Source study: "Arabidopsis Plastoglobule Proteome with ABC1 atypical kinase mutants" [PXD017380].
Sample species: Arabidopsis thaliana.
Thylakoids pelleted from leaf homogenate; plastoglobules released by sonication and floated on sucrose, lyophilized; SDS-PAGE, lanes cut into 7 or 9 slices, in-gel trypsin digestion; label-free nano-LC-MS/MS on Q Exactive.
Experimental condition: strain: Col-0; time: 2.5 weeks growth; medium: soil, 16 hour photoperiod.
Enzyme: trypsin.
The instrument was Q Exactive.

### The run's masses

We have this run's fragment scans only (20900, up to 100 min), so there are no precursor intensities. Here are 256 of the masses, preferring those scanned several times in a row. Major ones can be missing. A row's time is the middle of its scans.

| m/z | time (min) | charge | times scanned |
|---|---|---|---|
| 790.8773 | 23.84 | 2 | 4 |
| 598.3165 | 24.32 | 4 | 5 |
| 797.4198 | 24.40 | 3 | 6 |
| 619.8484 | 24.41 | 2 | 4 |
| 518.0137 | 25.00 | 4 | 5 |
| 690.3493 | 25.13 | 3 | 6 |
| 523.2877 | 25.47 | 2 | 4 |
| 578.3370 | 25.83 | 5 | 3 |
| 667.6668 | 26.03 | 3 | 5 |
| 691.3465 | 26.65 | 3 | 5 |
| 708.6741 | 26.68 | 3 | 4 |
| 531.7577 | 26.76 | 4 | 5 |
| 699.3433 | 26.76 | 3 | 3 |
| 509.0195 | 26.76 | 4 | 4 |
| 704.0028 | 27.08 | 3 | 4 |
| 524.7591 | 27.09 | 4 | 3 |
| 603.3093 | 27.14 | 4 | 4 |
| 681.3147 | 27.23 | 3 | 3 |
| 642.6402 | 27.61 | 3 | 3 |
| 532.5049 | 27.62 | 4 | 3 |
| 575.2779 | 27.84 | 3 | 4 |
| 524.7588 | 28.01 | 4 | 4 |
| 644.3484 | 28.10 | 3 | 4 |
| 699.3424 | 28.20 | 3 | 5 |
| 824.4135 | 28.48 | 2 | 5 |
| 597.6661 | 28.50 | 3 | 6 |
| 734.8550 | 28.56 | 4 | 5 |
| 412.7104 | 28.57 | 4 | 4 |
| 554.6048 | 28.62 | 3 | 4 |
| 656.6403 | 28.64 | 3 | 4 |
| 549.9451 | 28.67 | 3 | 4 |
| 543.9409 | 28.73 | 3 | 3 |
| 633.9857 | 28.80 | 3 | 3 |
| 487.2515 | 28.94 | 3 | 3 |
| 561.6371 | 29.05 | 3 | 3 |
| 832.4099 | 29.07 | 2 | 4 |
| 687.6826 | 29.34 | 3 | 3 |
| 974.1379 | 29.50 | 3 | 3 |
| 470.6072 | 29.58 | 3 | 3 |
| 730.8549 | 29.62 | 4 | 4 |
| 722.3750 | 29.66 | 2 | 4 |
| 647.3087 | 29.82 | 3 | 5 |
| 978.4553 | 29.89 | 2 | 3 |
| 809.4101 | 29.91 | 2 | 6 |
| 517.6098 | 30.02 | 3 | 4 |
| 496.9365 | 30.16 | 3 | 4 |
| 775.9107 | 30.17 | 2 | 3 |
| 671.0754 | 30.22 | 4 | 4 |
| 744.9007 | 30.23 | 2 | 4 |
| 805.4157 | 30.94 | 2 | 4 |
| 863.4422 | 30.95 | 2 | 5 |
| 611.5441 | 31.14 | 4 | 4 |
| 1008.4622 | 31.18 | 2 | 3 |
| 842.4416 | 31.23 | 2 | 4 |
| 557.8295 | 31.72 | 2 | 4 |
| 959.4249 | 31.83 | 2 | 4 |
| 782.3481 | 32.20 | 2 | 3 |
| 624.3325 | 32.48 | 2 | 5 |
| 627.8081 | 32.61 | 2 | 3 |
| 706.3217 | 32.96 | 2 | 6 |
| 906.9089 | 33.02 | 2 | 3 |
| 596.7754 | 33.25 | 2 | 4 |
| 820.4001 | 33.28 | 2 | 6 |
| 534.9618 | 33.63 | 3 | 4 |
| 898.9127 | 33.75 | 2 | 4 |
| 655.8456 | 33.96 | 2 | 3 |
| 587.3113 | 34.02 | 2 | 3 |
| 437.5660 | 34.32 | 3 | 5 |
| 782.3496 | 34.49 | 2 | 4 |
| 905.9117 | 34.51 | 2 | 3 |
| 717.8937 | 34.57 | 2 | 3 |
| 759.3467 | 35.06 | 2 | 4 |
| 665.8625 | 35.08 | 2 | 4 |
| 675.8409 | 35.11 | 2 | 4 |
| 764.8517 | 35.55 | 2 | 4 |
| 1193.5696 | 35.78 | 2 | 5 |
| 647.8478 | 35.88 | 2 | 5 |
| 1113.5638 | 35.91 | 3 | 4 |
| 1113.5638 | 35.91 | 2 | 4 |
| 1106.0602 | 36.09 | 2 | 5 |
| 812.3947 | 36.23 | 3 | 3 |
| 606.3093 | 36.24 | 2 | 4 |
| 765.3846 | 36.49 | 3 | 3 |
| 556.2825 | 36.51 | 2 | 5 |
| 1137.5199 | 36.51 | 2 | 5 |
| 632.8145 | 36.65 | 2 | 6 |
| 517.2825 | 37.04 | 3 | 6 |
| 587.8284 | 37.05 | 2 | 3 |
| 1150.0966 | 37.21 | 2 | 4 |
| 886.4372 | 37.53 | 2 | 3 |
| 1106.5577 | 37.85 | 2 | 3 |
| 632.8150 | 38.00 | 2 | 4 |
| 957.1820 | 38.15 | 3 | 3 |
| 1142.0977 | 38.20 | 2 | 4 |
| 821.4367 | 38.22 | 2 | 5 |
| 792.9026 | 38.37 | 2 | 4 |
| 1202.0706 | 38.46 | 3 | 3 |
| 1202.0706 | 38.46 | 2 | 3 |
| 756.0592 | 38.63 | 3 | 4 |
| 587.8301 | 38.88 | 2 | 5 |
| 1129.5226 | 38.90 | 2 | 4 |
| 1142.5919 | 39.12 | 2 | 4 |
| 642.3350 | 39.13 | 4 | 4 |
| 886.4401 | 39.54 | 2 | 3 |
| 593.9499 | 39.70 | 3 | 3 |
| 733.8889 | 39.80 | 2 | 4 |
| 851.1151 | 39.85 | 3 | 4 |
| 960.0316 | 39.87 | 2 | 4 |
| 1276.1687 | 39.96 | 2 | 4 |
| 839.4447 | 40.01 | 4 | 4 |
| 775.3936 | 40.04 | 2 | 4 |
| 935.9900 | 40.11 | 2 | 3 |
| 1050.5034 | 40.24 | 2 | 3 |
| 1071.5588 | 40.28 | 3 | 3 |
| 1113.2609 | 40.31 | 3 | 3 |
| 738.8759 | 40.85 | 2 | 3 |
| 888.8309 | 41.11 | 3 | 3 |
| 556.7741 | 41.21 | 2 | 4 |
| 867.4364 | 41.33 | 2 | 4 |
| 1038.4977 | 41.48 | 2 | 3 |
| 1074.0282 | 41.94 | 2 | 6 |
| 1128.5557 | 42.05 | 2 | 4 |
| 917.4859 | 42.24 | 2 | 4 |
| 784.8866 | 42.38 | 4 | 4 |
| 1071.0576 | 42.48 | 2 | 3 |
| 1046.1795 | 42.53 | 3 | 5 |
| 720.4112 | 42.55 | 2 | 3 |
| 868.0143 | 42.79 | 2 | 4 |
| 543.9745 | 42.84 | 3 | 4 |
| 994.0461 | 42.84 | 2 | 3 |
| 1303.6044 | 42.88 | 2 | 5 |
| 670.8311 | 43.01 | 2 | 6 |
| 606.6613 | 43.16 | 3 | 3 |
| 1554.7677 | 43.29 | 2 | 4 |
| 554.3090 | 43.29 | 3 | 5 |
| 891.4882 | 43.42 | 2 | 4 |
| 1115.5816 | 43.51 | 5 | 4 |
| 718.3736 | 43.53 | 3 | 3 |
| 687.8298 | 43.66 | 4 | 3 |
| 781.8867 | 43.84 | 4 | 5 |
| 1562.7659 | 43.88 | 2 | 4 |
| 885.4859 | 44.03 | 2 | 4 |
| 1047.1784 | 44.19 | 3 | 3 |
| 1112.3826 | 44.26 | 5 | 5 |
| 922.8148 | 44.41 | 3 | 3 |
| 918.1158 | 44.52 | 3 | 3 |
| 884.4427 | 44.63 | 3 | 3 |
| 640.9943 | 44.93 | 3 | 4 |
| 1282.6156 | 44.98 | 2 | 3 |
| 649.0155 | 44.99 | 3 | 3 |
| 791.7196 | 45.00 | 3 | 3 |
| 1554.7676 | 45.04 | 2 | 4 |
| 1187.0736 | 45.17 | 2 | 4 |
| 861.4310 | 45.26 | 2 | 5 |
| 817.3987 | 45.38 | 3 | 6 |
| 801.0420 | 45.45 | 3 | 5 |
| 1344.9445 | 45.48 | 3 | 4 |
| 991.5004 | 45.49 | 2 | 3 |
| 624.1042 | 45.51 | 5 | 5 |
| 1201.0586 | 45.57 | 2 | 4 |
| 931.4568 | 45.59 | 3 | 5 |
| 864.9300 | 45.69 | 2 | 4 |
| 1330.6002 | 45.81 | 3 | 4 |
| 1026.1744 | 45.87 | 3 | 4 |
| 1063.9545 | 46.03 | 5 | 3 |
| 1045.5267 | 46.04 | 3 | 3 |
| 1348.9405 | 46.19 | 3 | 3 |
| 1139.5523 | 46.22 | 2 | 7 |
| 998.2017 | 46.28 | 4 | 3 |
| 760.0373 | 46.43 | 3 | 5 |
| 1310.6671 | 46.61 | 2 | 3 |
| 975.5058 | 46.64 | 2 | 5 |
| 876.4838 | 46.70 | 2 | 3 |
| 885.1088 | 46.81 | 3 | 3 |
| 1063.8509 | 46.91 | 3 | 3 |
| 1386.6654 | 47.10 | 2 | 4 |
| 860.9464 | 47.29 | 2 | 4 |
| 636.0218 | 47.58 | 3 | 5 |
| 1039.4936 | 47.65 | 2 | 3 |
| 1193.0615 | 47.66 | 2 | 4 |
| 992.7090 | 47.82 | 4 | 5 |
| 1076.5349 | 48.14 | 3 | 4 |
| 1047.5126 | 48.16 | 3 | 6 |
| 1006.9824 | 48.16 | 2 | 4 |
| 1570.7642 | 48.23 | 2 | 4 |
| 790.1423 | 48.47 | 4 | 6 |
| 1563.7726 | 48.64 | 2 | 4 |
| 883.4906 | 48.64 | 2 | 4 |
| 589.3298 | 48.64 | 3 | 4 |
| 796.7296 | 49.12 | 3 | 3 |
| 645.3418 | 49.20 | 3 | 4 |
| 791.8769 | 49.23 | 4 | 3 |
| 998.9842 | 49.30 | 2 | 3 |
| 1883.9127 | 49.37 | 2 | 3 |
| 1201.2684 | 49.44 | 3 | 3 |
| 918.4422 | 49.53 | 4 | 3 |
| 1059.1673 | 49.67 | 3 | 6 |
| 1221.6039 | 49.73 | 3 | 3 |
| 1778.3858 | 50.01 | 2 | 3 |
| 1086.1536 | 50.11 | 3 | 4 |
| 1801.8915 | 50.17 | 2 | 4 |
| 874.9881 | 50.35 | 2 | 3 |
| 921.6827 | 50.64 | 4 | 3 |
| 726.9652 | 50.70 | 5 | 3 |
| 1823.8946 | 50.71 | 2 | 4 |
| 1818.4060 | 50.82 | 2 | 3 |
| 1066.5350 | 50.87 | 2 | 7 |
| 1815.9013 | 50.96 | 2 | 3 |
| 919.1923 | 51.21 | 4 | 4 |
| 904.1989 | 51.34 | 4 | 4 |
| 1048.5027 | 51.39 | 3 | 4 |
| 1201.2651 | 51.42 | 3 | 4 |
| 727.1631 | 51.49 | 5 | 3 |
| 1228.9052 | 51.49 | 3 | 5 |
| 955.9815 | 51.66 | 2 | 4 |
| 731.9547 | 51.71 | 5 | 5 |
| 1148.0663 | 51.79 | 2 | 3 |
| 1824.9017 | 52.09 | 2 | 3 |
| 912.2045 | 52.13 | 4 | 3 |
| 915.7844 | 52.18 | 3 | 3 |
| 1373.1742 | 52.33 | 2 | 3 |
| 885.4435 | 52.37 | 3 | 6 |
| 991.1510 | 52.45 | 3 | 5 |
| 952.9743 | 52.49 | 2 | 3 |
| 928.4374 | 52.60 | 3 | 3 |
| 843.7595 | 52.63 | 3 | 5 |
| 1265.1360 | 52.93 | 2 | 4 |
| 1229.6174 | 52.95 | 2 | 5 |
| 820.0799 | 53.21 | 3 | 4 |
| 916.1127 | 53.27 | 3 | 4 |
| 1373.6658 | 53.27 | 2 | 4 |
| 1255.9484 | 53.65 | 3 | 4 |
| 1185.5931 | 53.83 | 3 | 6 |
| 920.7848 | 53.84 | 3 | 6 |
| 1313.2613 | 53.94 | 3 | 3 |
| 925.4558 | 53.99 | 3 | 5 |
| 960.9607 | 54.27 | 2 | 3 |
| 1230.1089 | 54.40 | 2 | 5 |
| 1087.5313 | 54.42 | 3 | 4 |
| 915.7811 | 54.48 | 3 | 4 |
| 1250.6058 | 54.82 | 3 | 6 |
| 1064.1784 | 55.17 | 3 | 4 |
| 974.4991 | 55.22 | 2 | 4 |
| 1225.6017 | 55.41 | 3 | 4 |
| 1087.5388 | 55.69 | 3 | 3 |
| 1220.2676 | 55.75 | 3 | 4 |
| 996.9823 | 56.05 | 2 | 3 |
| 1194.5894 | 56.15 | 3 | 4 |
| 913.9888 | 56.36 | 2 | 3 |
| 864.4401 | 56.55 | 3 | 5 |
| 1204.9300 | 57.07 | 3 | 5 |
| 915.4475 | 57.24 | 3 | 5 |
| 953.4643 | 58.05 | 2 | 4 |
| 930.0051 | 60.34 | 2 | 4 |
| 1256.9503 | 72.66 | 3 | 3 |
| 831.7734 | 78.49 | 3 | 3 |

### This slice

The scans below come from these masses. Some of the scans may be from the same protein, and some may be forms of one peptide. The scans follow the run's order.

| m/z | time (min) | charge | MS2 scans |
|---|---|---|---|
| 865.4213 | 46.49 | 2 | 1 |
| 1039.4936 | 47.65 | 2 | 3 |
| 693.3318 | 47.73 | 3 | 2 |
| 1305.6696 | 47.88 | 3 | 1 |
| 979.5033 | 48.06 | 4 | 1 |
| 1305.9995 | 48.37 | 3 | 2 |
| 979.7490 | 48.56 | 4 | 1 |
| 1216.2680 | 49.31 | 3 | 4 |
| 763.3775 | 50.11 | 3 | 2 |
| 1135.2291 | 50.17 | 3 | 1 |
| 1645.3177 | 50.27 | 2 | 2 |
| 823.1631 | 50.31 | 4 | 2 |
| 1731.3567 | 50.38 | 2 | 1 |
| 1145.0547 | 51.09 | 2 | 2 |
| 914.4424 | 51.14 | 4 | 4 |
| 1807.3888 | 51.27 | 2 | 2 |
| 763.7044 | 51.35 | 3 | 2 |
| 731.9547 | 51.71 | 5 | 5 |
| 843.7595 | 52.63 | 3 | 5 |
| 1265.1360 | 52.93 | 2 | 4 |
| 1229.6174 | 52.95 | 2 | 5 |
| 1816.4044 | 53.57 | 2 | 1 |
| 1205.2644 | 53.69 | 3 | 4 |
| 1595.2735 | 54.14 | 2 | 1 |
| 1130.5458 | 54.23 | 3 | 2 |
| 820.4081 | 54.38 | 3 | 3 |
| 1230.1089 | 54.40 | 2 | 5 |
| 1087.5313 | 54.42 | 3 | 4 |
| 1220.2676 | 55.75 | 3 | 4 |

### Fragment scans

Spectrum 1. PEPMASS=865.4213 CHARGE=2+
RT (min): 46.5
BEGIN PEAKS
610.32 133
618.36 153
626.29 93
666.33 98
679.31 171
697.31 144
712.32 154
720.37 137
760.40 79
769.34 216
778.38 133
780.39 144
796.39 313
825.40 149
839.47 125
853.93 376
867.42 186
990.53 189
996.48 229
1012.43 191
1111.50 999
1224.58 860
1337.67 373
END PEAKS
Peptide matches:
#1 VAGDGPLGEAEDLLYPGG | high
Fragment annotation: 610.32 [b7], 778.38 [b9-18], 796.39 [b9], 867.42 [b10], 996.48 [b11], 1111.50 [b12], 1224.58 [b13], 1337.67 [b14]

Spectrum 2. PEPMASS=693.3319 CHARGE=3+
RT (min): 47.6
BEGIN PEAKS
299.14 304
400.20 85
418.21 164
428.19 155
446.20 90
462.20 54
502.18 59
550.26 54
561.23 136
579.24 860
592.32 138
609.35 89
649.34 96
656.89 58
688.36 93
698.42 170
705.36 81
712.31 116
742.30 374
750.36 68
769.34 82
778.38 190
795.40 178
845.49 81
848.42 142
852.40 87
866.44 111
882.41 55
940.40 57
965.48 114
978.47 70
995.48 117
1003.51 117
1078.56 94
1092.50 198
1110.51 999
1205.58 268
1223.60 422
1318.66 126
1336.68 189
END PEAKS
Peptide matches:
#1 VAGNGPLGEAEDLLYPGGSFD | high
Fragment annotation: 446.20 [internal PGGSF], 561.23 [y6-18], 579.24 [y6], 592.32 [b7-17], 649.34 [b8-17], 742.30 [y7], 778.38 [b9-17], 795.40 [b9], 866.44 [b10], 995.48 [b11], 1092.50 [b12-18], 1110.51 [b12], 1205.58 [b13-18], 1223.60 [b13], 1318.66 [b14-18], 1336.68 [b14]

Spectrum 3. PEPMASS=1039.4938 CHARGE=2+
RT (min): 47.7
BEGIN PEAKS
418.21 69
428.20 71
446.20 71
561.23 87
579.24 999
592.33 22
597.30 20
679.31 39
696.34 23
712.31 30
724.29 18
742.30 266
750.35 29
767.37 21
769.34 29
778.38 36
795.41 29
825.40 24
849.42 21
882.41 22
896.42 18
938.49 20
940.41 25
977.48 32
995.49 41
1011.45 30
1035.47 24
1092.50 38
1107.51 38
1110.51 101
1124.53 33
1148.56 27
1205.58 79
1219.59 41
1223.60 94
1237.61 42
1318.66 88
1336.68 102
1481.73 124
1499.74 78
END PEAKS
Same neutral mass as scan 2, at another charge and at about the same time. Recurring here: scan 2's b9, b11, b12, b13, b14, y6 and y7.
Peptide matches:
#1 VAGNGPLGEAEDLLYPGGSFD | high
Fragment annotation: 561.23 [y6-18], 579.24 [y6], 724.29 [y7-18], 742.30 [y7], 778.38 [b9-17], 795.41 [b9], 849.42 [b10-17], 977.48 [b11-18], 995.49 [b11], 1092.50 [b12-18], 1110.51 [b12], 1205.58 [b13-18], 1223.60 [b13], 1318.66 [b14-18], 1336.68 [b14], 1481.73 [b15-18], 1499.74 [b15]

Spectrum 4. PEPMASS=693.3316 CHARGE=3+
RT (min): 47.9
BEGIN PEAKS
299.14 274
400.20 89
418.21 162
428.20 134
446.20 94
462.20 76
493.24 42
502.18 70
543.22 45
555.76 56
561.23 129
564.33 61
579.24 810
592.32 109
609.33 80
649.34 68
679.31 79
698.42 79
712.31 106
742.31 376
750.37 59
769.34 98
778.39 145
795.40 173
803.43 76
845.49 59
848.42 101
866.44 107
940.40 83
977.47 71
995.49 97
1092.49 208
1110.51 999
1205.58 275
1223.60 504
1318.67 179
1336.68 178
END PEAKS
Same neutral mass as scan 3, in a different charge state and at about the same time. Recurring here: that scan's b9, b11, b12, b13, b14, y6 and y7.
Peptide matches:
#1 VAGNGPLGEAEDLLYPGGSFD | high
Fragment annotation: 446.20 [internal PGGSF], 561.23 [y6-18], 579.24 [y6], 592.32 [b7-17], 609.33 [b7], 649.34 [b8-17], 742.31 [y7], 795.40 [b9], 866.44 [b10], 977.47 [b11-18], 995.49 [b11], 1092.49 [b12-18], 1110.51 [b12], 1205.58 [b13-18], 1223.60 [b13], 1318.67 [b14-18], 1336.68 [b14]

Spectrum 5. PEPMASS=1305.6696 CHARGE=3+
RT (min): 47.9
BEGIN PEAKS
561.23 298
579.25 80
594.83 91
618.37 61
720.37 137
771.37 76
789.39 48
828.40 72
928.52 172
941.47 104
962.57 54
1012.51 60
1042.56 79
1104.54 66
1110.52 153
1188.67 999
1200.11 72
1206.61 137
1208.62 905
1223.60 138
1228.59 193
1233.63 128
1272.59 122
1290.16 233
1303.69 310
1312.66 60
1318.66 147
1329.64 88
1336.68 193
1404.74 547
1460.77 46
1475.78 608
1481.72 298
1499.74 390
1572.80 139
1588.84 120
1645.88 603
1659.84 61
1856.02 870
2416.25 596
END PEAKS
Peptide matches:
#1 VAGNGPLGEAEDLLYPGGSFDPLGLATDPEAFAELK[Carbamidomethyl]VK | very low
Fragment annotation: 561.23 [internal PGGSFD], 594.83 [y10^2+], 928.52 [y17^2+], 962.57 [y8], 1110.52 [b12], 1188.67 [y10], 1200.11 [y23-17^2+], 1208.62 [y23^2+], 1223.60 [b13], 1290.16 [y24^2+], 1303.69 [y11], 1318.66 [b14-18], 1336.68 [b14], 1404.74 [y12], 1460.77 [y27^2+], 1475.78 [y13], 1481.72 [b15-18], 1499.74 [b15], 1588.84 [y14], 1645.88 [y15], 1856.02 [y17], 2416.25 [y23]

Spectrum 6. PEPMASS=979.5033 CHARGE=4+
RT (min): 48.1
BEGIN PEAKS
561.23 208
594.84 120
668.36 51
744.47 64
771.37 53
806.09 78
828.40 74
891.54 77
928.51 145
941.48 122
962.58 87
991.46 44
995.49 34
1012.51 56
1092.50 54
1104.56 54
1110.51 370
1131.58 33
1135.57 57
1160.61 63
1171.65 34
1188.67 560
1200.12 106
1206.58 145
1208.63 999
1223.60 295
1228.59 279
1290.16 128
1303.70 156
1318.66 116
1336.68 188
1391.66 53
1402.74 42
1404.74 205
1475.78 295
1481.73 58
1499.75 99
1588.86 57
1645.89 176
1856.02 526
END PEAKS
Peptide matches:
#1 VAGNGPLGEAEDLLYPGGSFDPLGLATDPEAFAELK[Carbamidomethyl]VK | very low
Fragment annotation: 561.23 [internal PGGSFD], 594.84 [y10^2+], 744.47 [y6], 806.09 [y23^3+], 891.54 [y7], 928.51 [y17^2+], 962.58 [y8], 995.49 [b11], 1092.50 [b12-18], 1110.51 [b12], 1131.58 [y21^2+], 1171.65 [y10-17], 1188.67 [y10], 1200.12 [y23-17^2+], 1206.58 [b13-17], 1208.63 [y23^2+], 1223.60 [b13], 1290.16 [y24^2+], 1303.70 [y11], 1318.66 [b14-18], 1336.68 [b14], 1404.74 [y12], 1475.78 [y13], 1481.73 [b15-18], 1499.75 [b15], 1588.86 [y14], 1645.89 [y15], 1856.02 [y17]

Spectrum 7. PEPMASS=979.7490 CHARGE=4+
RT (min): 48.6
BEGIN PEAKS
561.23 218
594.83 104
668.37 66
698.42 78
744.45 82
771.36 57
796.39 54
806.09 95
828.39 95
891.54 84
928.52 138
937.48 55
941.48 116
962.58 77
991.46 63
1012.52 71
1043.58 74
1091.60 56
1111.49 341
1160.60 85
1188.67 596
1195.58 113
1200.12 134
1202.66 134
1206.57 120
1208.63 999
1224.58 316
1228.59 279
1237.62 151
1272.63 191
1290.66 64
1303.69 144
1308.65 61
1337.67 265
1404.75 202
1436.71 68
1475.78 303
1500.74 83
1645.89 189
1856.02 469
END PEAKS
Peptide matches:
#1 VAGDGPLGEAEDLLYPGGSFDPLGLATDPEAFAELK[Carbamidomethyl]VK | very low
Fragment annotation: 561.23 [internal PGGSFD], 594.83 [y10^2+], 796.39 [b9], 806.09 [y23^3+], 891.54 [y7], 928.52 [y17^2+], 962.58 [y8], 1091.60 [y9], 1111.49 [b12], 1188.67 [y10], 1200.12 [y23-17^2+], 1206.57 [b13-18], 1208.63 [y23^2+], 1224.58 [b13], 1303.69 [y11], 1337.67 [b14], 1404.75 [y12], 1475.78 [y13], 1500.74 [b15], 1645.89 [y15], 1856.02 [y17]

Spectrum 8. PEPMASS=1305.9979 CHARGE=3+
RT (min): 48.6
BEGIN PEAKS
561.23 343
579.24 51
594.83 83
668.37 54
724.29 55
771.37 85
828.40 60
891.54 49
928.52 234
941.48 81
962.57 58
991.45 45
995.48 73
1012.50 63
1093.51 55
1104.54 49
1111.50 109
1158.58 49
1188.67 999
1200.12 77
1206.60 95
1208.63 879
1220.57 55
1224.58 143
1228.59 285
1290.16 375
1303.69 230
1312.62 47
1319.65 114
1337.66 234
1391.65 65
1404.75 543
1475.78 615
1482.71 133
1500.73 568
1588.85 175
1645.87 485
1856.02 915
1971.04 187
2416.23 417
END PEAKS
Peptide matches:
#1 VAGDGPLGEAEDLLYPGGSFDPLGLATDPEAFAELK[Carbamidomethyl]VK | very low
Fragment annotation: 561.23 [internal PGGSFD], 594.83 [y10^2+], 891.54 [y7], 928.52 [y17^2+], 962.57 [y8], 1111.50 [b12], 1188.67 [y10], 1200.12 [y23-17^2+], 1208.63 [y23^2+], 1224.58 [b13], 1290.16 [y24^2+], 1303.69 [y11], 1319.65 [b14-18], 1337.66 [b14], 1404.75 [y12], 1475.78 [y13], 1482.71 [b15-18], 1500.73 [b15], 1588.85 [y14], 1645.87 [y15], 1856.02 [y17], 1971.04 [y18], 2416.23 [y23]

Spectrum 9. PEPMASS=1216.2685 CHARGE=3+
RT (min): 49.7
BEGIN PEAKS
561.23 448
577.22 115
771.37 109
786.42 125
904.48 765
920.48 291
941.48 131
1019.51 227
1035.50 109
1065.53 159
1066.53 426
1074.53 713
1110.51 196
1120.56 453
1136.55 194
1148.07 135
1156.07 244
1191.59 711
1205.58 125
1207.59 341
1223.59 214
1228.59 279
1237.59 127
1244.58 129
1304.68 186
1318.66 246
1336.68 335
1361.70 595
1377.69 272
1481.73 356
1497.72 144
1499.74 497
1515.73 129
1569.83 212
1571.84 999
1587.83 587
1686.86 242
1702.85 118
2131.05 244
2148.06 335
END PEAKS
Peptide matches:
#1 VAGNGPLGEAEDLLYP[Oxidation]GGSFDPLGLATDPEAFAELK | low
Fragment annotation: 577.22 [internal P[Oxidation]GGSFD], 786.42 [y15^2+], 904.48 [y8], 1019.51 [y9], 1065.53 [y21-18^2+], 1074.53 [y21^2+], 1110.51 [b12], 1120.56 [y10], 1156.07 [y22^2+], 1191.59 [y11], 1205.58 [b13-18], 1223.59 [b13], 1304.68 [y12], 1318.66 [b14-18], 1336.68 [b14], 1361.70 [y13], 1481.73 [b15-18], 1499.74 [b15], 1571.84 [y15], 1686.86 [y16], 2148.06 [y21]

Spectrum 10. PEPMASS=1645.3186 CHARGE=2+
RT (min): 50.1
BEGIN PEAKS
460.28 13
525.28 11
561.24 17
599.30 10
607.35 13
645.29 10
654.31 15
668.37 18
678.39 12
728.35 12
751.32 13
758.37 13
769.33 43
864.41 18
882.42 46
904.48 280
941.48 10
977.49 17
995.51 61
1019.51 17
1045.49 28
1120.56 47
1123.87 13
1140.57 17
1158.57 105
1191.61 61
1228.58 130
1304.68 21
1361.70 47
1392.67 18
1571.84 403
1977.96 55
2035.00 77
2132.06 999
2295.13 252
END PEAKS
Peptide matches:
#1 GPLGEAEDLLYPGGSFDPLGLATDPEAFAELK | very high
Fragment annotation: 460.28 [y4], 525.28 [b6], 607.35 [y5], 645.29 [internal PEAFAE], 654.31 [b7], 678.39 [y6], 751.32 [b8-18], 769.33 [b8], 864.41 [b9-18], 882.42 [b9], 904.48 [y8], 977.49 [b10-18], 995.51 [b10], 1019.51 [y9], 1120.56 [y10], 1140.57 [b11-18], 1158.57 [b11], 1191.61 [y11], 1304.68 [y12], 1361.70 [y13], 1571.84 [y15], 1977.96 [y19], 2035.00 [y20], 2132.06 [y21], 2295.13 [y22]

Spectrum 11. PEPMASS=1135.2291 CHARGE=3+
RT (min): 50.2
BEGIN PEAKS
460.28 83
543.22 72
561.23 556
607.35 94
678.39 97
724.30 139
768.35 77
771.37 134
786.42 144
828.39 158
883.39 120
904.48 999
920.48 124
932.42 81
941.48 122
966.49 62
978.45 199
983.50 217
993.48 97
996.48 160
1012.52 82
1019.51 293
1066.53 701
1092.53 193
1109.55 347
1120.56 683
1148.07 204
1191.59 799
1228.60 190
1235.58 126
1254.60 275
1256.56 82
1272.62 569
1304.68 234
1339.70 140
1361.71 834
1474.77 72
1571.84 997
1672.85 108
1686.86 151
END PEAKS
Compared with scan 10, this peptide measures about 114.04 Da heavier. Shared peaks include scan 10's y6, y8, y9, y10, y11, y12, y13 and y15. Shifted by that mass: that scan's b7 to 768.35 (b8 here), b8 to 883.39 (b9 here), b9 to 996.48 (b10 here), b10 to 1109.55 (b11 here), b11 to 1272.62 (b12 here).
Peptide matches:
#1 NGPLGEAEDLLYPGGSFDPLGLATDPEAFAELK | very high
Fragment annotation: 460.28 [y4], 561.23 [internal PGGSFD], 607.35 [y5], 678.39 [y6], 768.35 [b8], 786.42 [y15^2+], 883.39 [b9], 904.48 [y8], 978.45 [b10-18], 996.48 [b10], 1019.51 [y9], 1066.53 [y21^2+], 1092.53 [b11-17], 1109.55 [b11], 1120.56 [y10], 1148.07 [y22^2+], 1191.59 [y11], 1254.60 [b12-18], 1272.62 [b12], 1304.68 [y12], 1361.71 [y13], 1474.77 [y14], 1571.84 [y15], 1686.86 [y16]

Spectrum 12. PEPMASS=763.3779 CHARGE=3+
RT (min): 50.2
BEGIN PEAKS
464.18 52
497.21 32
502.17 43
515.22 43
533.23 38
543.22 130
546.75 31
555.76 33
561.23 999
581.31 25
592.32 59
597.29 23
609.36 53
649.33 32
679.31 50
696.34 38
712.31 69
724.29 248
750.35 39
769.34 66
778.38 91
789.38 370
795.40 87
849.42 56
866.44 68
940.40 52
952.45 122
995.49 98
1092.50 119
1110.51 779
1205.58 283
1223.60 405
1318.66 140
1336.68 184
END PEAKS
Relative to scan 2, this peptide measures about 210.14 Da heavier. Shared peaks include scan 2's b9, b10, b11, b12, b13 and b14. Moved by the same mass: that scan's y6 to 789.38 (y8 here), y7 to 952.45 (y9 here).
Peptide matches:
#1 VAGNGPLGEAEDLLYPGGSFDPL | high
Fragment annotation: 561.23 [internal PGGSFD], 592.32 [b7-17], 597.29 [internal PLGEAE], 778.38 [b9-17], 789.38 [y8], 795.40 [b9], 849.42 [b10-17], 866.44 [b10], 952.45 [y9], 995.49 [b11], 1092.50 [b12-18], 1110.51 [b12], 1205.58 [b13-18], 1223.60 [b13], 1318.66 [b14-18], 1336.68 [b14]

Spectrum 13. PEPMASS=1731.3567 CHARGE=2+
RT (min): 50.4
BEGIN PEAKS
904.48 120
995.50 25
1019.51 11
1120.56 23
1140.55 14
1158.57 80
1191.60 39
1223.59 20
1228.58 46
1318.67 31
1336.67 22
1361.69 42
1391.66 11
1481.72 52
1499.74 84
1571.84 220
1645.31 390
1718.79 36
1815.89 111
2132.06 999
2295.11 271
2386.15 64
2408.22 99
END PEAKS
Relative to scan 10, this peptide measures about 172.08 Da heavier. Recurring here: that scan's y8, y9, y10, y11, y13, y15, y21 and y22.
Peptide matches:
#1 GDGPLGEAEDLLYPGGSFDPLGLATDPEAFAELK | high
Fragment annotation: 904.48 [y8], 1019.51 [y9], 1120.56 [y10], 1191.60 [y11], 1318.67 [y25^2+], 1361.69 [y13], 1571.84 [y15], 1645.31 [y32^2+], 2132.06 [y21], 2295.11 [y22], 2408.22 [y23]

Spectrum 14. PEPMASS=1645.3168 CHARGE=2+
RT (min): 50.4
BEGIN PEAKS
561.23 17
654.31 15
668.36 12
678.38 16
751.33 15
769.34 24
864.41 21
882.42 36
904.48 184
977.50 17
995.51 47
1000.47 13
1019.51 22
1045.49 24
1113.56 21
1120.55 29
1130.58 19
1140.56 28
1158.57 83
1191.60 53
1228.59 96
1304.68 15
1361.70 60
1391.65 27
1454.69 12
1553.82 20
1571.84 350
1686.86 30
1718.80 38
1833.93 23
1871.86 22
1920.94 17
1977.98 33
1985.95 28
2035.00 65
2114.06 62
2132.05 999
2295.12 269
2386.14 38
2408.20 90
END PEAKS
The same precursor as scan 10 and at about the same time. Recurring here: scan 10's y11, y12, y13, y15, y19, y20, y21 and y22.
Peptide matches:
#1 GPLGEAEDLLYPGGSFDPLGLATDPEAFAELK | very high
Fragment annotation: 561.23 [internal PGGSFD], 654.31 [b7], 678.38 [y6], 751.33 [b8-18], 769.34 [b8], 864.41 [b9-18], 882.42 [b9], 904.48 [y8], 977.50 [b10-18], 995.51 [b10], 1019.51 [y9], 1120.55 [y10], 1130.58 [a11], 1140.56 [b11-18], 1158.57 [b11], 1191.60 [y11], 1304.68 [y12], 1361.70 [y13], 1553.82 [y15-18], 1571.84 [y15], 1686.86 [y16], 1718.80 [b17], 1833.93 [y17], 1920.94 [y18], 1977.98 [y19], 1985.95 [b20], 2035.00 [y20], 2114.06 [y21-18], 2132.05 [y21], 2295.12 [y22], 2386.14 [b24], 2408.20 [y23]

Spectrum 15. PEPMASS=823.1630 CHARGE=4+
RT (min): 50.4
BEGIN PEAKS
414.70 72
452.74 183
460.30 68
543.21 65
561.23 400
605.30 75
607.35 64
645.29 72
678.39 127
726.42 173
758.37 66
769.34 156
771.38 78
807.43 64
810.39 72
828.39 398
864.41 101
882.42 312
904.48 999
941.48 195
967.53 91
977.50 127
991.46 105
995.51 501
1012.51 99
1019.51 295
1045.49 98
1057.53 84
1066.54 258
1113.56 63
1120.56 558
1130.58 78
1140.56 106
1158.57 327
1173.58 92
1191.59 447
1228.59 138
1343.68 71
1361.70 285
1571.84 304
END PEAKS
The same neutral mass as scan 10, at another charge and at about the same time. Shared peaks include scan 10's y5, y6, y8, y9, y10, y11, y13 and y15.
Peptide matches:
#1 GPLGEAEDLLYPGGSFDPLGLATDPEAFAELK | high
Fragment annotation: 452.74 [y8^2+], 561.23 [internal PGGSFD], 607.35 [y5], 645.29 [internal PEAFAE], 678.39 [y6], 769.34 [b8], 807.43 [y7], 864.41 [b9-18], 882.42 [b9], 904.48 [y8], 977.50 [b10-18], 995.51 [b10], 1019.51 [y9], 1057.53 [y21-18^2+], 1066.54 [y21^2+], 1120.56 [y10], 1130.58 [a11], 1140.56 [b11-18], 1158.57 [b11], 1173.58 [y11-18], 1191.59 [y11], 1343.68 [y13-18], 1361.70 [y13], 1571.84 [y15]

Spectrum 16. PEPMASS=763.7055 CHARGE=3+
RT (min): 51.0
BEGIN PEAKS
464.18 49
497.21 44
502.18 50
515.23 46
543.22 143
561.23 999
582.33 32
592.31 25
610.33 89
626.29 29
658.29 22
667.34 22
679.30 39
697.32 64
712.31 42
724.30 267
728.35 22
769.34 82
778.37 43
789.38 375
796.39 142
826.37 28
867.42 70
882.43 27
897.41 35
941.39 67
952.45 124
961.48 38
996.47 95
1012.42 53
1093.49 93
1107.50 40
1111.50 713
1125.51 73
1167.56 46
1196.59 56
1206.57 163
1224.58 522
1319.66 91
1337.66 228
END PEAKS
Against scan 1, the neutral mass is about 559.27 Da heavier. Recurring here: that scan's b7, b9, b10, b11, b12, b13 and b14.
Peptide matches:
#1 VAGDGPLGEAEDLLYPGGSFDPL | high
Fragment annotation: 561.23 [internal PGGSFD], 582.33 [a7], 592.31 [b7-18], 610.33 [b7], 778.37 [b9-18], 789.38 [y8], 796.39 [b9], 867.42 [b10], 952.45 [y9], 996.47 [b11], 1093.49 [b12-18], 1111.50 [b12], 1196.59 [a13], 1206.57 [b13-18], 1224.58 [b13], 1319.66 [b14-18], 1337.66 [b14]

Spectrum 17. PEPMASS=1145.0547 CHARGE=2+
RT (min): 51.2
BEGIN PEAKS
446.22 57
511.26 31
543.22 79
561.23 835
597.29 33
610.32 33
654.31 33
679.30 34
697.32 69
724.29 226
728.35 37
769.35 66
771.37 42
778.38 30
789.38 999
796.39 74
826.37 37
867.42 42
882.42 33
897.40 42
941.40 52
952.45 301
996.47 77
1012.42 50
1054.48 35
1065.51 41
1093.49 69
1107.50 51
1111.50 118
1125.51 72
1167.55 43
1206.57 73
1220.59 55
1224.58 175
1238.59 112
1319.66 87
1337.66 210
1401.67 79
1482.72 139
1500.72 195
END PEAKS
Same neutral mass as scan 16, in a different charge state and at about the same time. Recurring here: scan 16's b9, b10, b11, b12, b13, b14, y8 and y9.
Peptide matches:
#1 VAGDGPLGEAEDLLYPGGSFDPL | high
Fragment annotation: 561.23 [internal PGGSFD], 597.29 [internal PLGEAE], 610.32 [b7], 771.37 [y8-18], 778.38 [b9-18], 789.38 [y8], 796.39 [b9], 867.42 [b10], 952.45 [y9], 996.47 [b11], 1093.49 [b12-18], 1111.50 [b12], 1206.57 [b13-18], 1224.58 [b13], 1319.66 [b14-18], 1337.66 [b14], 1482.72 [b15-18], 1500.72 [b15]

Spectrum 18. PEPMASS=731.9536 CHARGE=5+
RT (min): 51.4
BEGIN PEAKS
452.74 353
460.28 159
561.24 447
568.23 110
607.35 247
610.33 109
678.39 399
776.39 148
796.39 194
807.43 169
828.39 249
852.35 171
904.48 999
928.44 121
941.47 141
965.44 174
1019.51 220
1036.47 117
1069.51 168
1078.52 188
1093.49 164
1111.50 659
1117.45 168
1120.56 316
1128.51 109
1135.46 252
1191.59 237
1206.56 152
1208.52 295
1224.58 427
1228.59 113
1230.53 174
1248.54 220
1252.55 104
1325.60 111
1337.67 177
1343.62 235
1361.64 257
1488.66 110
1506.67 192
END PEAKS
Peptide matches: unassigned

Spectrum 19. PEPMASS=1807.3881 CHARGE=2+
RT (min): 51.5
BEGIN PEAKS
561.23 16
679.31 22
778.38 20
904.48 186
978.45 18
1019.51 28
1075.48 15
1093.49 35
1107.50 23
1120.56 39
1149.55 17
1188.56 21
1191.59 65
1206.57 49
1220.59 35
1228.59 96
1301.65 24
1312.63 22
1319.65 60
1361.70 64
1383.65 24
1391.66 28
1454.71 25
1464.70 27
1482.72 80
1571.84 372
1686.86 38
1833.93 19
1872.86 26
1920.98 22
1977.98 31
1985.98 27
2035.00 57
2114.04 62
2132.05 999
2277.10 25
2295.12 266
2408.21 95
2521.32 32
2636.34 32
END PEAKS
Peptide matches:
#1 VAGD[Dehydrated]GPLGEAEDLLYPGGSFDPLGLATDPEAFAELK | very low
#2 VAGDGPLGE[Dehydrated]AEDLLYPGGSFDPLGLATDPEAFAELK | very low
Positional isomers that this scan does not fully resolve.
Fragment annotation, assuming the first: 561.23 [internal PGGSFD], 778.38 [b9], 904.48 [y8], 978.45 [b11], 1019.51 [y9], 1075.48 [b12-18], 1093.49 [b12], 1120.56 [y10], 1188.56 [b13-18], 1191.59 [y11], 1206.57 [b13], 1301.65 [b14-18], 1319.65 [b14], 1361.70 [y13], 1464.70 [b15-18], 1482.72 [b15], 1571.84 [y15], 1686.86 [y16], 1833.93 [y17], 1920.98 [y18], 1977.98 [y19], 2035.00 [y20], 2114.04 [y21-18], 2132.05 [y21], 2277.10 [y22-18], 2295.12 [y22], 2408.21 [y23], 2521.32 [y24], 2636.34 [y25]

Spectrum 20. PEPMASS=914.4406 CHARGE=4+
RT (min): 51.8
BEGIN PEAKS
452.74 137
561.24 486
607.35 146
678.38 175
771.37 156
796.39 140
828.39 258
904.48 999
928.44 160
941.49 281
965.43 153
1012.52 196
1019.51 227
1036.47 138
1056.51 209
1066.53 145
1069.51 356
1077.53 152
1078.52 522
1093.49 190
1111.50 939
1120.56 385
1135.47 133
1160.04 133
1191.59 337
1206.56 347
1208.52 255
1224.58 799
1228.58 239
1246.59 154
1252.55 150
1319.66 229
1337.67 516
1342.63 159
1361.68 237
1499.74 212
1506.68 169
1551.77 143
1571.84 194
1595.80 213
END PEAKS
Peptide matches: not identified

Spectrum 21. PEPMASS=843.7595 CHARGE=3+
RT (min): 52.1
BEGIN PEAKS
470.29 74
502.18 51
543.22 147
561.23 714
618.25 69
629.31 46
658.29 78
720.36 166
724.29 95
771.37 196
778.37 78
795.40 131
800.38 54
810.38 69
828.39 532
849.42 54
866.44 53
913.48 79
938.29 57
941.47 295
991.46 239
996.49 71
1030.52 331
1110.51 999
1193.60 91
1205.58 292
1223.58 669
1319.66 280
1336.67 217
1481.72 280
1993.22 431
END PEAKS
Compared with scan 12, this peptide measures about 241.14 Da heavier. Recurring here: scan 12's b9, b10, b12, b13 and b14. Moved by the same mass: scan 12's y8 to 1030.52 (y11 here), y9 to 1193.60 (y12 here).
Peptide matches:
#1 VAGNGPLGEAEDLLYPGGSFDPLGLA | high
Fragment annotation: 470.29 [y5], 561.23 [internal PGGSFD], 778.37 [b9-17], 795.40 [b9], 849.42 [b10-17], 866.44 [b10], 1030.52 [y11], 1110.51 [b12], 1193.60 [y12], 1205.58 [b13-18], 1223.58 [b13], 1319.66 [b14-17], 1336.67 [b14], 1481.72 [b15-18]

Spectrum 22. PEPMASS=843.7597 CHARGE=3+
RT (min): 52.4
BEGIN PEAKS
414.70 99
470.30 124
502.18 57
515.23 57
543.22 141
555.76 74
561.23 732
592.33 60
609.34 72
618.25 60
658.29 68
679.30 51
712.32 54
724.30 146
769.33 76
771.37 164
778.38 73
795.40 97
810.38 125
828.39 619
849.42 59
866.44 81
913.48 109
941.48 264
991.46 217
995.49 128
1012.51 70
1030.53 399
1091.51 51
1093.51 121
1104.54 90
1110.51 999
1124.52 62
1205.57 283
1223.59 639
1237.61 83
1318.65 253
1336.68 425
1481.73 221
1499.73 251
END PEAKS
The same precursor as scan 21 and at about the same time. Shared peaks include scan 21's b9, b10, b12, b13, b14, y5 and y11.
Peptide matches:
#1 VAGNGPLGEAEDLLYPGGSFDPLGLA | high
Fragment annotation: 470.30 [y5], 561.23 [internal PGGSFD], 609.34 [b7], 778.38 [b9-17], 795.40 [b9], 849.42 [b10-17], 866.44 [b10], 995.49 [b11], 1012.51 [y11-18], 1030.53 [y11], 1110.51 [b12], 1205.57 [b13-18], 1223.59 [b13], 1318.65 [b14-18], 1336.68 [b14], 1481.73 [b15-18], 1499.73 [b15]

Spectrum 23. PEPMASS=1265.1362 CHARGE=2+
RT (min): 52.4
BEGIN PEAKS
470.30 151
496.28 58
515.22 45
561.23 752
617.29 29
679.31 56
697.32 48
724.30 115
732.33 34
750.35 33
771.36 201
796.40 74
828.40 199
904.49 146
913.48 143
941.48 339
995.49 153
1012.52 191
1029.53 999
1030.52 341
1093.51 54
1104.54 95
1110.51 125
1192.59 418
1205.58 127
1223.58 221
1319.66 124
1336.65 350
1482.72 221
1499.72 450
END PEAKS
The same neutral mass as scan 22, at another charge and at about the same time. The peaks in common include that scan's b11, b12, b13, b14, b15, y5 and y11.
Peptide matches:
#1 VAGNGPLGEAEDLLYPGGSFDPLGLA | low
Fragment annotation: 470.30 [y5], 561.23 [internal PGGSFD], 995.49 [b11], 1012.52 [y11-18], 1030.52 [y11], 1110.51 [b12], 1205.58 [b13-18], 1223.58 [b13], 1319.66 [b14-17], 1336.65 [b14], 1482.72 [b15-17], 1499.72 [b15]

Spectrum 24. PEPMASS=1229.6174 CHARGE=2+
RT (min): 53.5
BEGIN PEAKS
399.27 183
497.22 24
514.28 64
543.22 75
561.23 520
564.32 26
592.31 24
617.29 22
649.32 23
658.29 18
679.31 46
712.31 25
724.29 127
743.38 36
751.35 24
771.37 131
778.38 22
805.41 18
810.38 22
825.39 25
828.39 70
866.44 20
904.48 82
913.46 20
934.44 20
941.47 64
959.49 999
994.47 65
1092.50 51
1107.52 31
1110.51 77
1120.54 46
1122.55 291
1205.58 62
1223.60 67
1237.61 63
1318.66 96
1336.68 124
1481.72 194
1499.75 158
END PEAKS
Compared with scan 21, this peptide measures about 71.04 Da lighter. The peaks in common include scan 21's b10, b12, b13 and b14. Shifted by that mass: that scan's y5 to 399.27 (y4 here), y11 to 959.49 (y10 here), y12 to 1122.55 (y11 here).
Peptide matches:
#1 VAGNGPLGEAEDLLYPGGSFDPLGL | high
Fragment annotation: 399.27 [y4], 561.23 [internal PGGSFD], 592.31 [b7-17], 778.38 [b9-17], 805.41 [y8], 866.44 [b10], 941.47 [y10-18], 959.49 [y10], 1092.50 [b12-18], 1110.51 [b12], 1122.55 [y11], 1205.58 [b13-18], 1223.60 [b13], 1318.66 [b14-18], 1336.68 [b14], 1481.72 [b15-18], 1499.75 [b15]

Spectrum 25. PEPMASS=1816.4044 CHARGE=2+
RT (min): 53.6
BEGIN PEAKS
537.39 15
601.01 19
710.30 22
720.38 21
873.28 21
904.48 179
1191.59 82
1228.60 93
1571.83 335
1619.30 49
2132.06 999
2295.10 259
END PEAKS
Peptide matches:
#1 VAGNGPLGEAEDLLYPGGSFDPLGLATDPEAFAELK picked at isotope +1 | very low
#2 VAGDGPLGEAEDLLYPGGSFDPLGLATDPEAFAELK | very low
Another sequence also explains some of the peaks.
Fragment annotation, assuming the first: 904.48 [y8], 1191.59 [y11], 1571.83 [y15], 2132.06 [y21], 2295.10 [y22]

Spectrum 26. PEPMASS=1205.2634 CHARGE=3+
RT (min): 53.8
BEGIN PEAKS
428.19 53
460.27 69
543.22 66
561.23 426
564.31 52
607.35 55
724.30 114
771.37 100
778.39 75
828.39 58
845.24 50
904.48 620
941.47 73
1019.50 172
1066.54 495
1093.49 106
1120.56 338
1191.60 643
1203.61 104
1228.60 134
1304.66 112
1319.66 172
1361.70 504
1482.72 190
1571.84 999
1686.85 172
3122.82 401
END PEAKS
Peptide matches:
#1 VAGN[Ammonia-loss]GPLGEAEDLLYPGGSFDPLGLATDPEAFAELK | very low
Fragment annotation: 460.27 [y4], 561.23 [internal PGGSFD], 607.35 [y5], 778.39 [b9], 904.48 [y8], 1019.50 [y9], 1066.54 [y21^2+], 1093.49 [b12], 1120.56 [y10], 1191.60 [y11], 1304.66 [y12], 1319.66 [b14], 1361.70 [y13], 1482.72 [b15], 1571.84 [y15], 1686.85 [y16]

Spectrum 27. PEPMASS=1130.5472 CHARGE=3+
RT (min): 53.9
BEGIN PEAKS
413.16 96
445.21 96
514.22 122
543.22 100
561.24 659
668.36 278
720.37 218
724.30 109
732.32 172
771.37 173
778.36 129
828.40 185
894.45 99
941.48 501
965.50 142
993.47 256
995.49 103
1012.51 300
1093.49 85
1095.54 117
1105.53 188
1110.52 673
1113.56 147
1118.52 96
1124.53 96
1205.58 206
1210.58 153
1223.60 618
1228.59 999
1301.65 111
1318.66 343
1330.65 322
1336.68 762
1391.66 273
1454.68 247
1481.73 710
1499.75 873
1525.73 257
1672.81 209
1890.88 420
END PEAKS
Against scan 22, this peptide measures about 860.36 Da heavier. Recurring here: scan 22's b11, b12, b13, b14 and b15. Shifted by that mass: scan 22's y5 to 1330.65 (y13 here), y11 to 1890.88 (y19 here).
Peptide matches:
#1 VAGNGPLGEAEDLLYPGGSFDPLGLATDPEAFAE | low
Fragment annotation: 445.21 [internal PEAF], 561.24 [internal PGGSFD], 995.49 [b11], 1093.49 [b12-17], 1110.52 [b12], 1124.53 [p-18^3+], 1205.58 [b13-18], 1223.60 [b13], 1318.66 [b14-18], 1330.65 [y13], 1336.68 [b14], 1481.73 [b15-18], 1499.75 [b15], 1890.88 [y19]

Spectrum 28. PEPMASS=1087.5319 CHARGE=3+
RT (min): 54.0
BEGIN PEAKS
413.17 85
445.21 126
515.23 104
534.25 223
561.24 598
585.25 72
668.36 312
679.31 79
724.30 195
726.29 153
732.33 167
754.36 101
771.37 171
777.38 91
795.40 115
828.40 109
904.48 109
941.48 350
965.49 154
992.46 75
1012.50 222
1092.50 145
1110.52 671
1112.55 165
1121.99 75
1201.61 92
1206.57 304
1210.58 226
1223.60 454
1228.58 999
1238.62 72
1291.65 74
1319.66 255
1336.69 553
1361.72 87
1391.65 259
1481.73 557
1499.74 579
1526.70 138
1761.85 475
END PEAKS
Against scan 22, this peptide measures about 731.32 Da heavier. Shared peaks include that scan's b9, b12, b13, b14 and b15. Shifted by that mass: scan 22's y5 to 1201.61 (y12 here), y11 to 1761.85 (y18 here).
Peptide matches:
#1 VAGNGPLGEAEDLLYPGGSFDPLGLATDPEAFA | low
Fragment annotation: 445.21 [internal PEAF], 534.25 [y5], 561.24 [internal PGGSFD], 732.33 [y7-18], 777.38 [b9-18], 795.40 [b9], 1092.50 [b12-18], 1110.52 [b12], 1201.61 [y12], 1206.57 [b13-17], 1223.60 [b13], 1319.66 [b14-17], 1336.69 [b14], 1481.73 [b15-18], 1499.74 [b15], 1761.85 [y18]

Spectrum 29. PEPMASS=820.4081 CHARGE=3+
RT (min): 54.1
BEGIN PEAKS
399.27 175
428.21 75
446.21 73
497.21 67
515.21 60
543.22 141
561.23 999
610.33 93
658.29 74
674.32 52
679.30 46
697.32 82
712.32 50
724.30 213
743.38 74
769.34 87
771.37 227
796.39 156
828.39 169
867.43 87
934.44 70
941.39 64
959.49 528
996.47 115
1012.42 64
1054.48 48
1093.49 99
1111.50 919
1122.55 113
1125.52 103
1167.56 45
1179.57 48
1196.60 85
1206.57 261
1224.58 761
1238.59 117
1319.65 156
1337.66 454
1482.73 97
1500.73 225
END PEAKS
Compared with scan 17, the neutral mass is about 170.11 Da heavier. The peaks in common include scan 17's b7, b9, b10, b11, b12, b13, b14 and b15. Moved by the same mass: scan 17's y8 to 959.49 (y10 here), y9 to 1122.55 (y11 here).
Peptide matches:
#1 VAGDGPLGEAEDLLYPGGSFDPLGL | high
Fragment annotation: 561.23 [internal PGGSFD], 610.33 [b7], 796.39 [b9], 867.43 [b10], 959.49 [y10], 996.47 [b11], 1093.49 [b12-18], 1111.50 [b12], 1122.55 [y11], 1206.57 [b13-18], 1224.58 [b13], 1319.65 [b14-18], 1337.66 [b14], 1482.73 [b15-18], 1500.73 [b15]

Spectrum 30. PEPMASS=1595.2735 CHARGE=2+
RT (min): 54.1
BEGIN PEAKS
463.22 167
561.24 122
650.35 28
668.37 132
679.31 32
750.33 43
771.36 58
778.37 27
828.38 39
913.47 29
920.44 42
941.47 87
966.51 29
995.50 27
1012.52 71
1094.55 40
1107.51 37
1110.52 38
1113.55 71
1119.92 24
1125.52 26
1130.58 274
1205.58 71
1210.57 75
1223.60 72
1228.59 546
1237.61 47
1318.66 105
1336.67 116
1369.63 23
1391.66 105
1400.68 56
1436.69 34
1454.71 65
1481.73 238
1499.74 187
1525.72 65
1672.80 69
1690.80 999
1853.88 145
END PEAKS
Compared with scan 22, the neutral mass is about 660.28 Da heavier. The peaks in common include scan 22's b12, b13, b14 and b15. Moved by the same mass: scan 22's y5 to 1130.58 (y11 here), y11 to 1690.80 (y17 here).
Peptide matches:
#1 VAGNGPLGEAEDLLYPGGSFDPLGLATDPEAF | high
Fragment annotation: 463.22 [y4], 750.33 [y7], 778.37 [b9-17], 920.44 [y9], 1110.52 [b12], 1130.58 [y11], 1205.58 [b13-18], 1223.60 [b13], 1318.66 [b14-18], 1336.67 [b14], 1481.73 [b15-18], 1499.74 [b15], 1672.80 [y17-18], 1690.80 [y17], 1853.88 [y18]

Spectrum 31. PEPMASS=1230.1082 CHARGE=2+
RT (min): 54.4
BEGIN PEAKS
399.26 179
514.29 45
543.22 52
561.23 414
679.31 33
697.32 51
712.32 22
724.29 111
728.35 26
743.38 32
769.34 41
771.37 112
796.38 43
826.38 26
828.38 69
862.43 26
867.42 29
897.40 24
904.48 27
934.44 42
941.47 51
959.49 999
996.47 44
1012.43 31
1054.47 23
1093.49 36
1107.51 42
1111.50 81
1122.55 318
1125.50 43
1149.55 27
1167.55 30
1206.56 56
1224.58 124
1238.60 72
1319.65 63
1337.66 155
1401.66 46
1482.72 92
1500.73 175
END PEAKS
Same neutral mass as scan 29, in a different charge state and at about the same time. Recurring here: scan 29's b10, b11, b12, b13, b14, b15, y10 and y11.
Peptide matches:
#1 VAGDGPLGEAEDLLYPGGSFDPLGL | high
Fragment annotation: 399.26 [y4], 514.29 [y5], 561.23 [internal PGGSFD], 796.38 [b9], 862.43 [y9], 867.42 [b10], 941.47 [y10-18], 959.49 [y10], 996.47 [b11], 1093.49 [b12-18], 1111.50 [b12], 1122.55 [y11], 1206.56 [b13-18], 1224.58 [b13], 1319.65 [b14-18], 1337.66 [b14], 1482.72 [b15-18], 1500.73 [b15]

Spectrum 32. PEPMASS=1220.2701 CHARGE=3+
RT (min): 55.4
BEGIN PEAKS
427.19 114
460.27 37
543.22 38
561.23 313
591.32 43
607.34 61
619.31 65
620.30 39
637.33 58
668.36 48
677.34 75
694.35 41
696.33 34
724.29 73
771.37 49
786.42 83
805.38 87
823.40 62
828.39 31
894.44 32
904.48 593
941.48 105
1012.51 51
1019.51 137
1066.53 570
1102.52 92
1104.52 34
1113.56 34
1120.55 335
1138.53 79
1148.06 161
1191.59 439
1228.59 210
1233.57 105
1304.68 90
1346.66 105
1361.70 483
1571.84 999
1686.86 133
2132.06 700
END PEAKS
Peptide matches: none found

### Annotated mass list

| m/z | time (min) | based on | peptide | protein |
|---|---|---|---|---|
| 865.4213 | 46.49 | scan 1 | VAGDGPLGEAEDLLYPGG | LHCB1.1 (or a close relative) |
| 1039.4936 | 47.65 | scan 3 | VAGNGPLGEAEDLLYPGGSFD | LHCB1.1 (or a close relative) |
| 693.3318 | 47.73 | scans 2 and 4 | VAGNGPLGEAEDLLYPGGSFD | LHCB1.1 (or a close relative) |
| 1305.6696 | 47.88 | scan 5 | VAGNGPLGEAEDLLYPGGSFDPLGLATDPEAFAELK[Carbamidomethyl]VK (only a guess) | LHCB1.1 (or a close relative), if the peptide is right |
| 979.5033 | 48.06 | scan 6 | VAGNGPLGEAEDLLYPGGSFDPLGLATDPEAFAELK[Carbamidomethyl]VK (only a guess) | LHCB1.1 (or a close relative), if the peptide is right |
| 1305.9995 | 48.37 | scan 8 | VAGDGPLGEAEDLLYPGGSFDPLGLATDPEAFAELK[Carbamidomethyl]VK (only a guess) | LHCB1.1 (or a close relative), if the peptide is right |
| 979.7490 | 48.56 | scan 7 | VAGDGPLGEAEDLLYPGGSFDPLGLATDPEAFAELK[Carbamidomethyl]VK (only a guess) | LHCB1.1 (or a close relative), if the peptide is right |
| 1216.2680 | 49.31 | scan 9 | VAGNGPLGEAEDLLYP[Oxidation]GGSFDPLGLATDPEAFAELK (only a guess) | LHCB1.1 (or a close relative), if the peptide is right |
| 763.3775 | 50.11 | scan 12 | VAGNGPLGEAEDLLYPGGSFDPL | LHCB1.1 (or a close relative) |
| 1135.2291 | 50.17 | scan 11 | NGPLGEAEDLLYPGGSFDPLGLATDPEAFAELK | LHCB1.1 (or a close relative) |
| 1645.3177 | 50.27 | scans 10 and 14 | GPLGEAEDLLYPGGSFDPLGLATDPEAFAELK | LHCB1.1 (or a close relative) |
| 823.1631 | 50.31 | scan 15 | GPLGEAEDLLYPGGSFDPLGLATDPEAFAELK | LHCB1.1 (or a close relative) |
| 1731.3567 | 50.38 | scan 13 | GDGPLGEAEDLLYPGGSFDPLGLATDPEAFAELK | LHCB1.1 (or a close relative) |
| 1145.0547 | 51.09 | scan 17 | VAGDGPLGEAEDLLYPGGSFDPL | LHCB1.1 (or a close relative) |
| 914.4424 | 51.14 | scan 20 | no label | - |
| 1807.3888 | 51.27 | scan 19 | VAGD[Dehydrated]GPLGEAEDLLYPGGSFDPLGLATDPEAFAELK (only a guess) | LHCB1.1 (or a close relative), if the peptide is right |
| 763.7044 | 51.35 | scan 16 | VAGDGPLGEAEDLLYPGGSFDPL | LHCB1.1 (or a close relative) |
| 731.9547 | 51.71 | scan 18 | no label | - |
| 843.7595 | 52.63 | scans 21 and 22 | VAGNGPLGEAEDLLYPGGSFDPLGLA | LHCB1.1 (or a close relative) |
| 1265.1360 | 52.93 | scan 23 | VAGNGPLGEAEDLLYPGGSFDPLGLA (uncertain) | LHCB1.1 (or a close relative), if the peptide is right |
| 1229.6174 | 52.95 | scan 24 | VAGNGPLGEAEDLLYPGGSFDPLGL | LHCB1.1 (or a close relative) |
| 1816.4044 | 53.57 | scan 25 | VAGNGPLGEAEDLLYPGGSFDPLGLATDPEAFAELK picked at isotope +1 (only a guess) | LHCB1.1 (or a close relative), if the peptide is right |
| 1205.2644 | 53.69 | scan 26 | VAGN[Ammonia-loss]GPLGEAEDLLYPGGSFDPLGLATDPEAFAELK (only a guess) | LHCB1.1 (or a close relative), if the peptide is right |
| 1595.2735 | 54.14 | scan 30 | VAGNGPLGEAEDLLYPGGSFDPLGLATDPEAF | LHCB1.1 (or a close relative) |
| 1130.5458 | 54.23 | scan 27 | VAGNGPLGEAEDLLYPGGSFDPLGLATDPEAFAE (uncertain) | LHCB1.1 (or a close relative), if the peptide is right |
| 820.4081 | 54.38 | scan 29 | VAGDGPLGEAEDLLYPGGSFDPLGL | LHCB1.1 (or a close relative) |
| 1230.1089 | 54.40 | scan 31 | VAGDGPLGEAEDLLYPGGSFDPLGL | LHCB1.1 (or a close relative) |
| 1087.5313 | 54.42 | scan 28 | VAGNGPLGEAEDLLYPGGSFDPLGLATDPEAFA (uncertain) | LHCB1.1 (or a close relative), if the peptide is right |
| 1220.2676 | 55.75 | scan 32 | no label | - |

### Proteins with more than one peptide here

- Scans 1, 2, 3, 4, 10, 11, 12, 13, 14, 15, 16, 17, 21, 22, 24, 29, 30 and 31: 11 peptides of Chlorophyll a-b binding protein 2, chloroplastic (LHCB1.1, P0CJ48). These scans cover residues 177-212 of its 267 residues. Each could also come from a close relative. Scans 5, 6, 7, 8, 9, 19, 23, 25, 26, 27 and 28 may belong here too.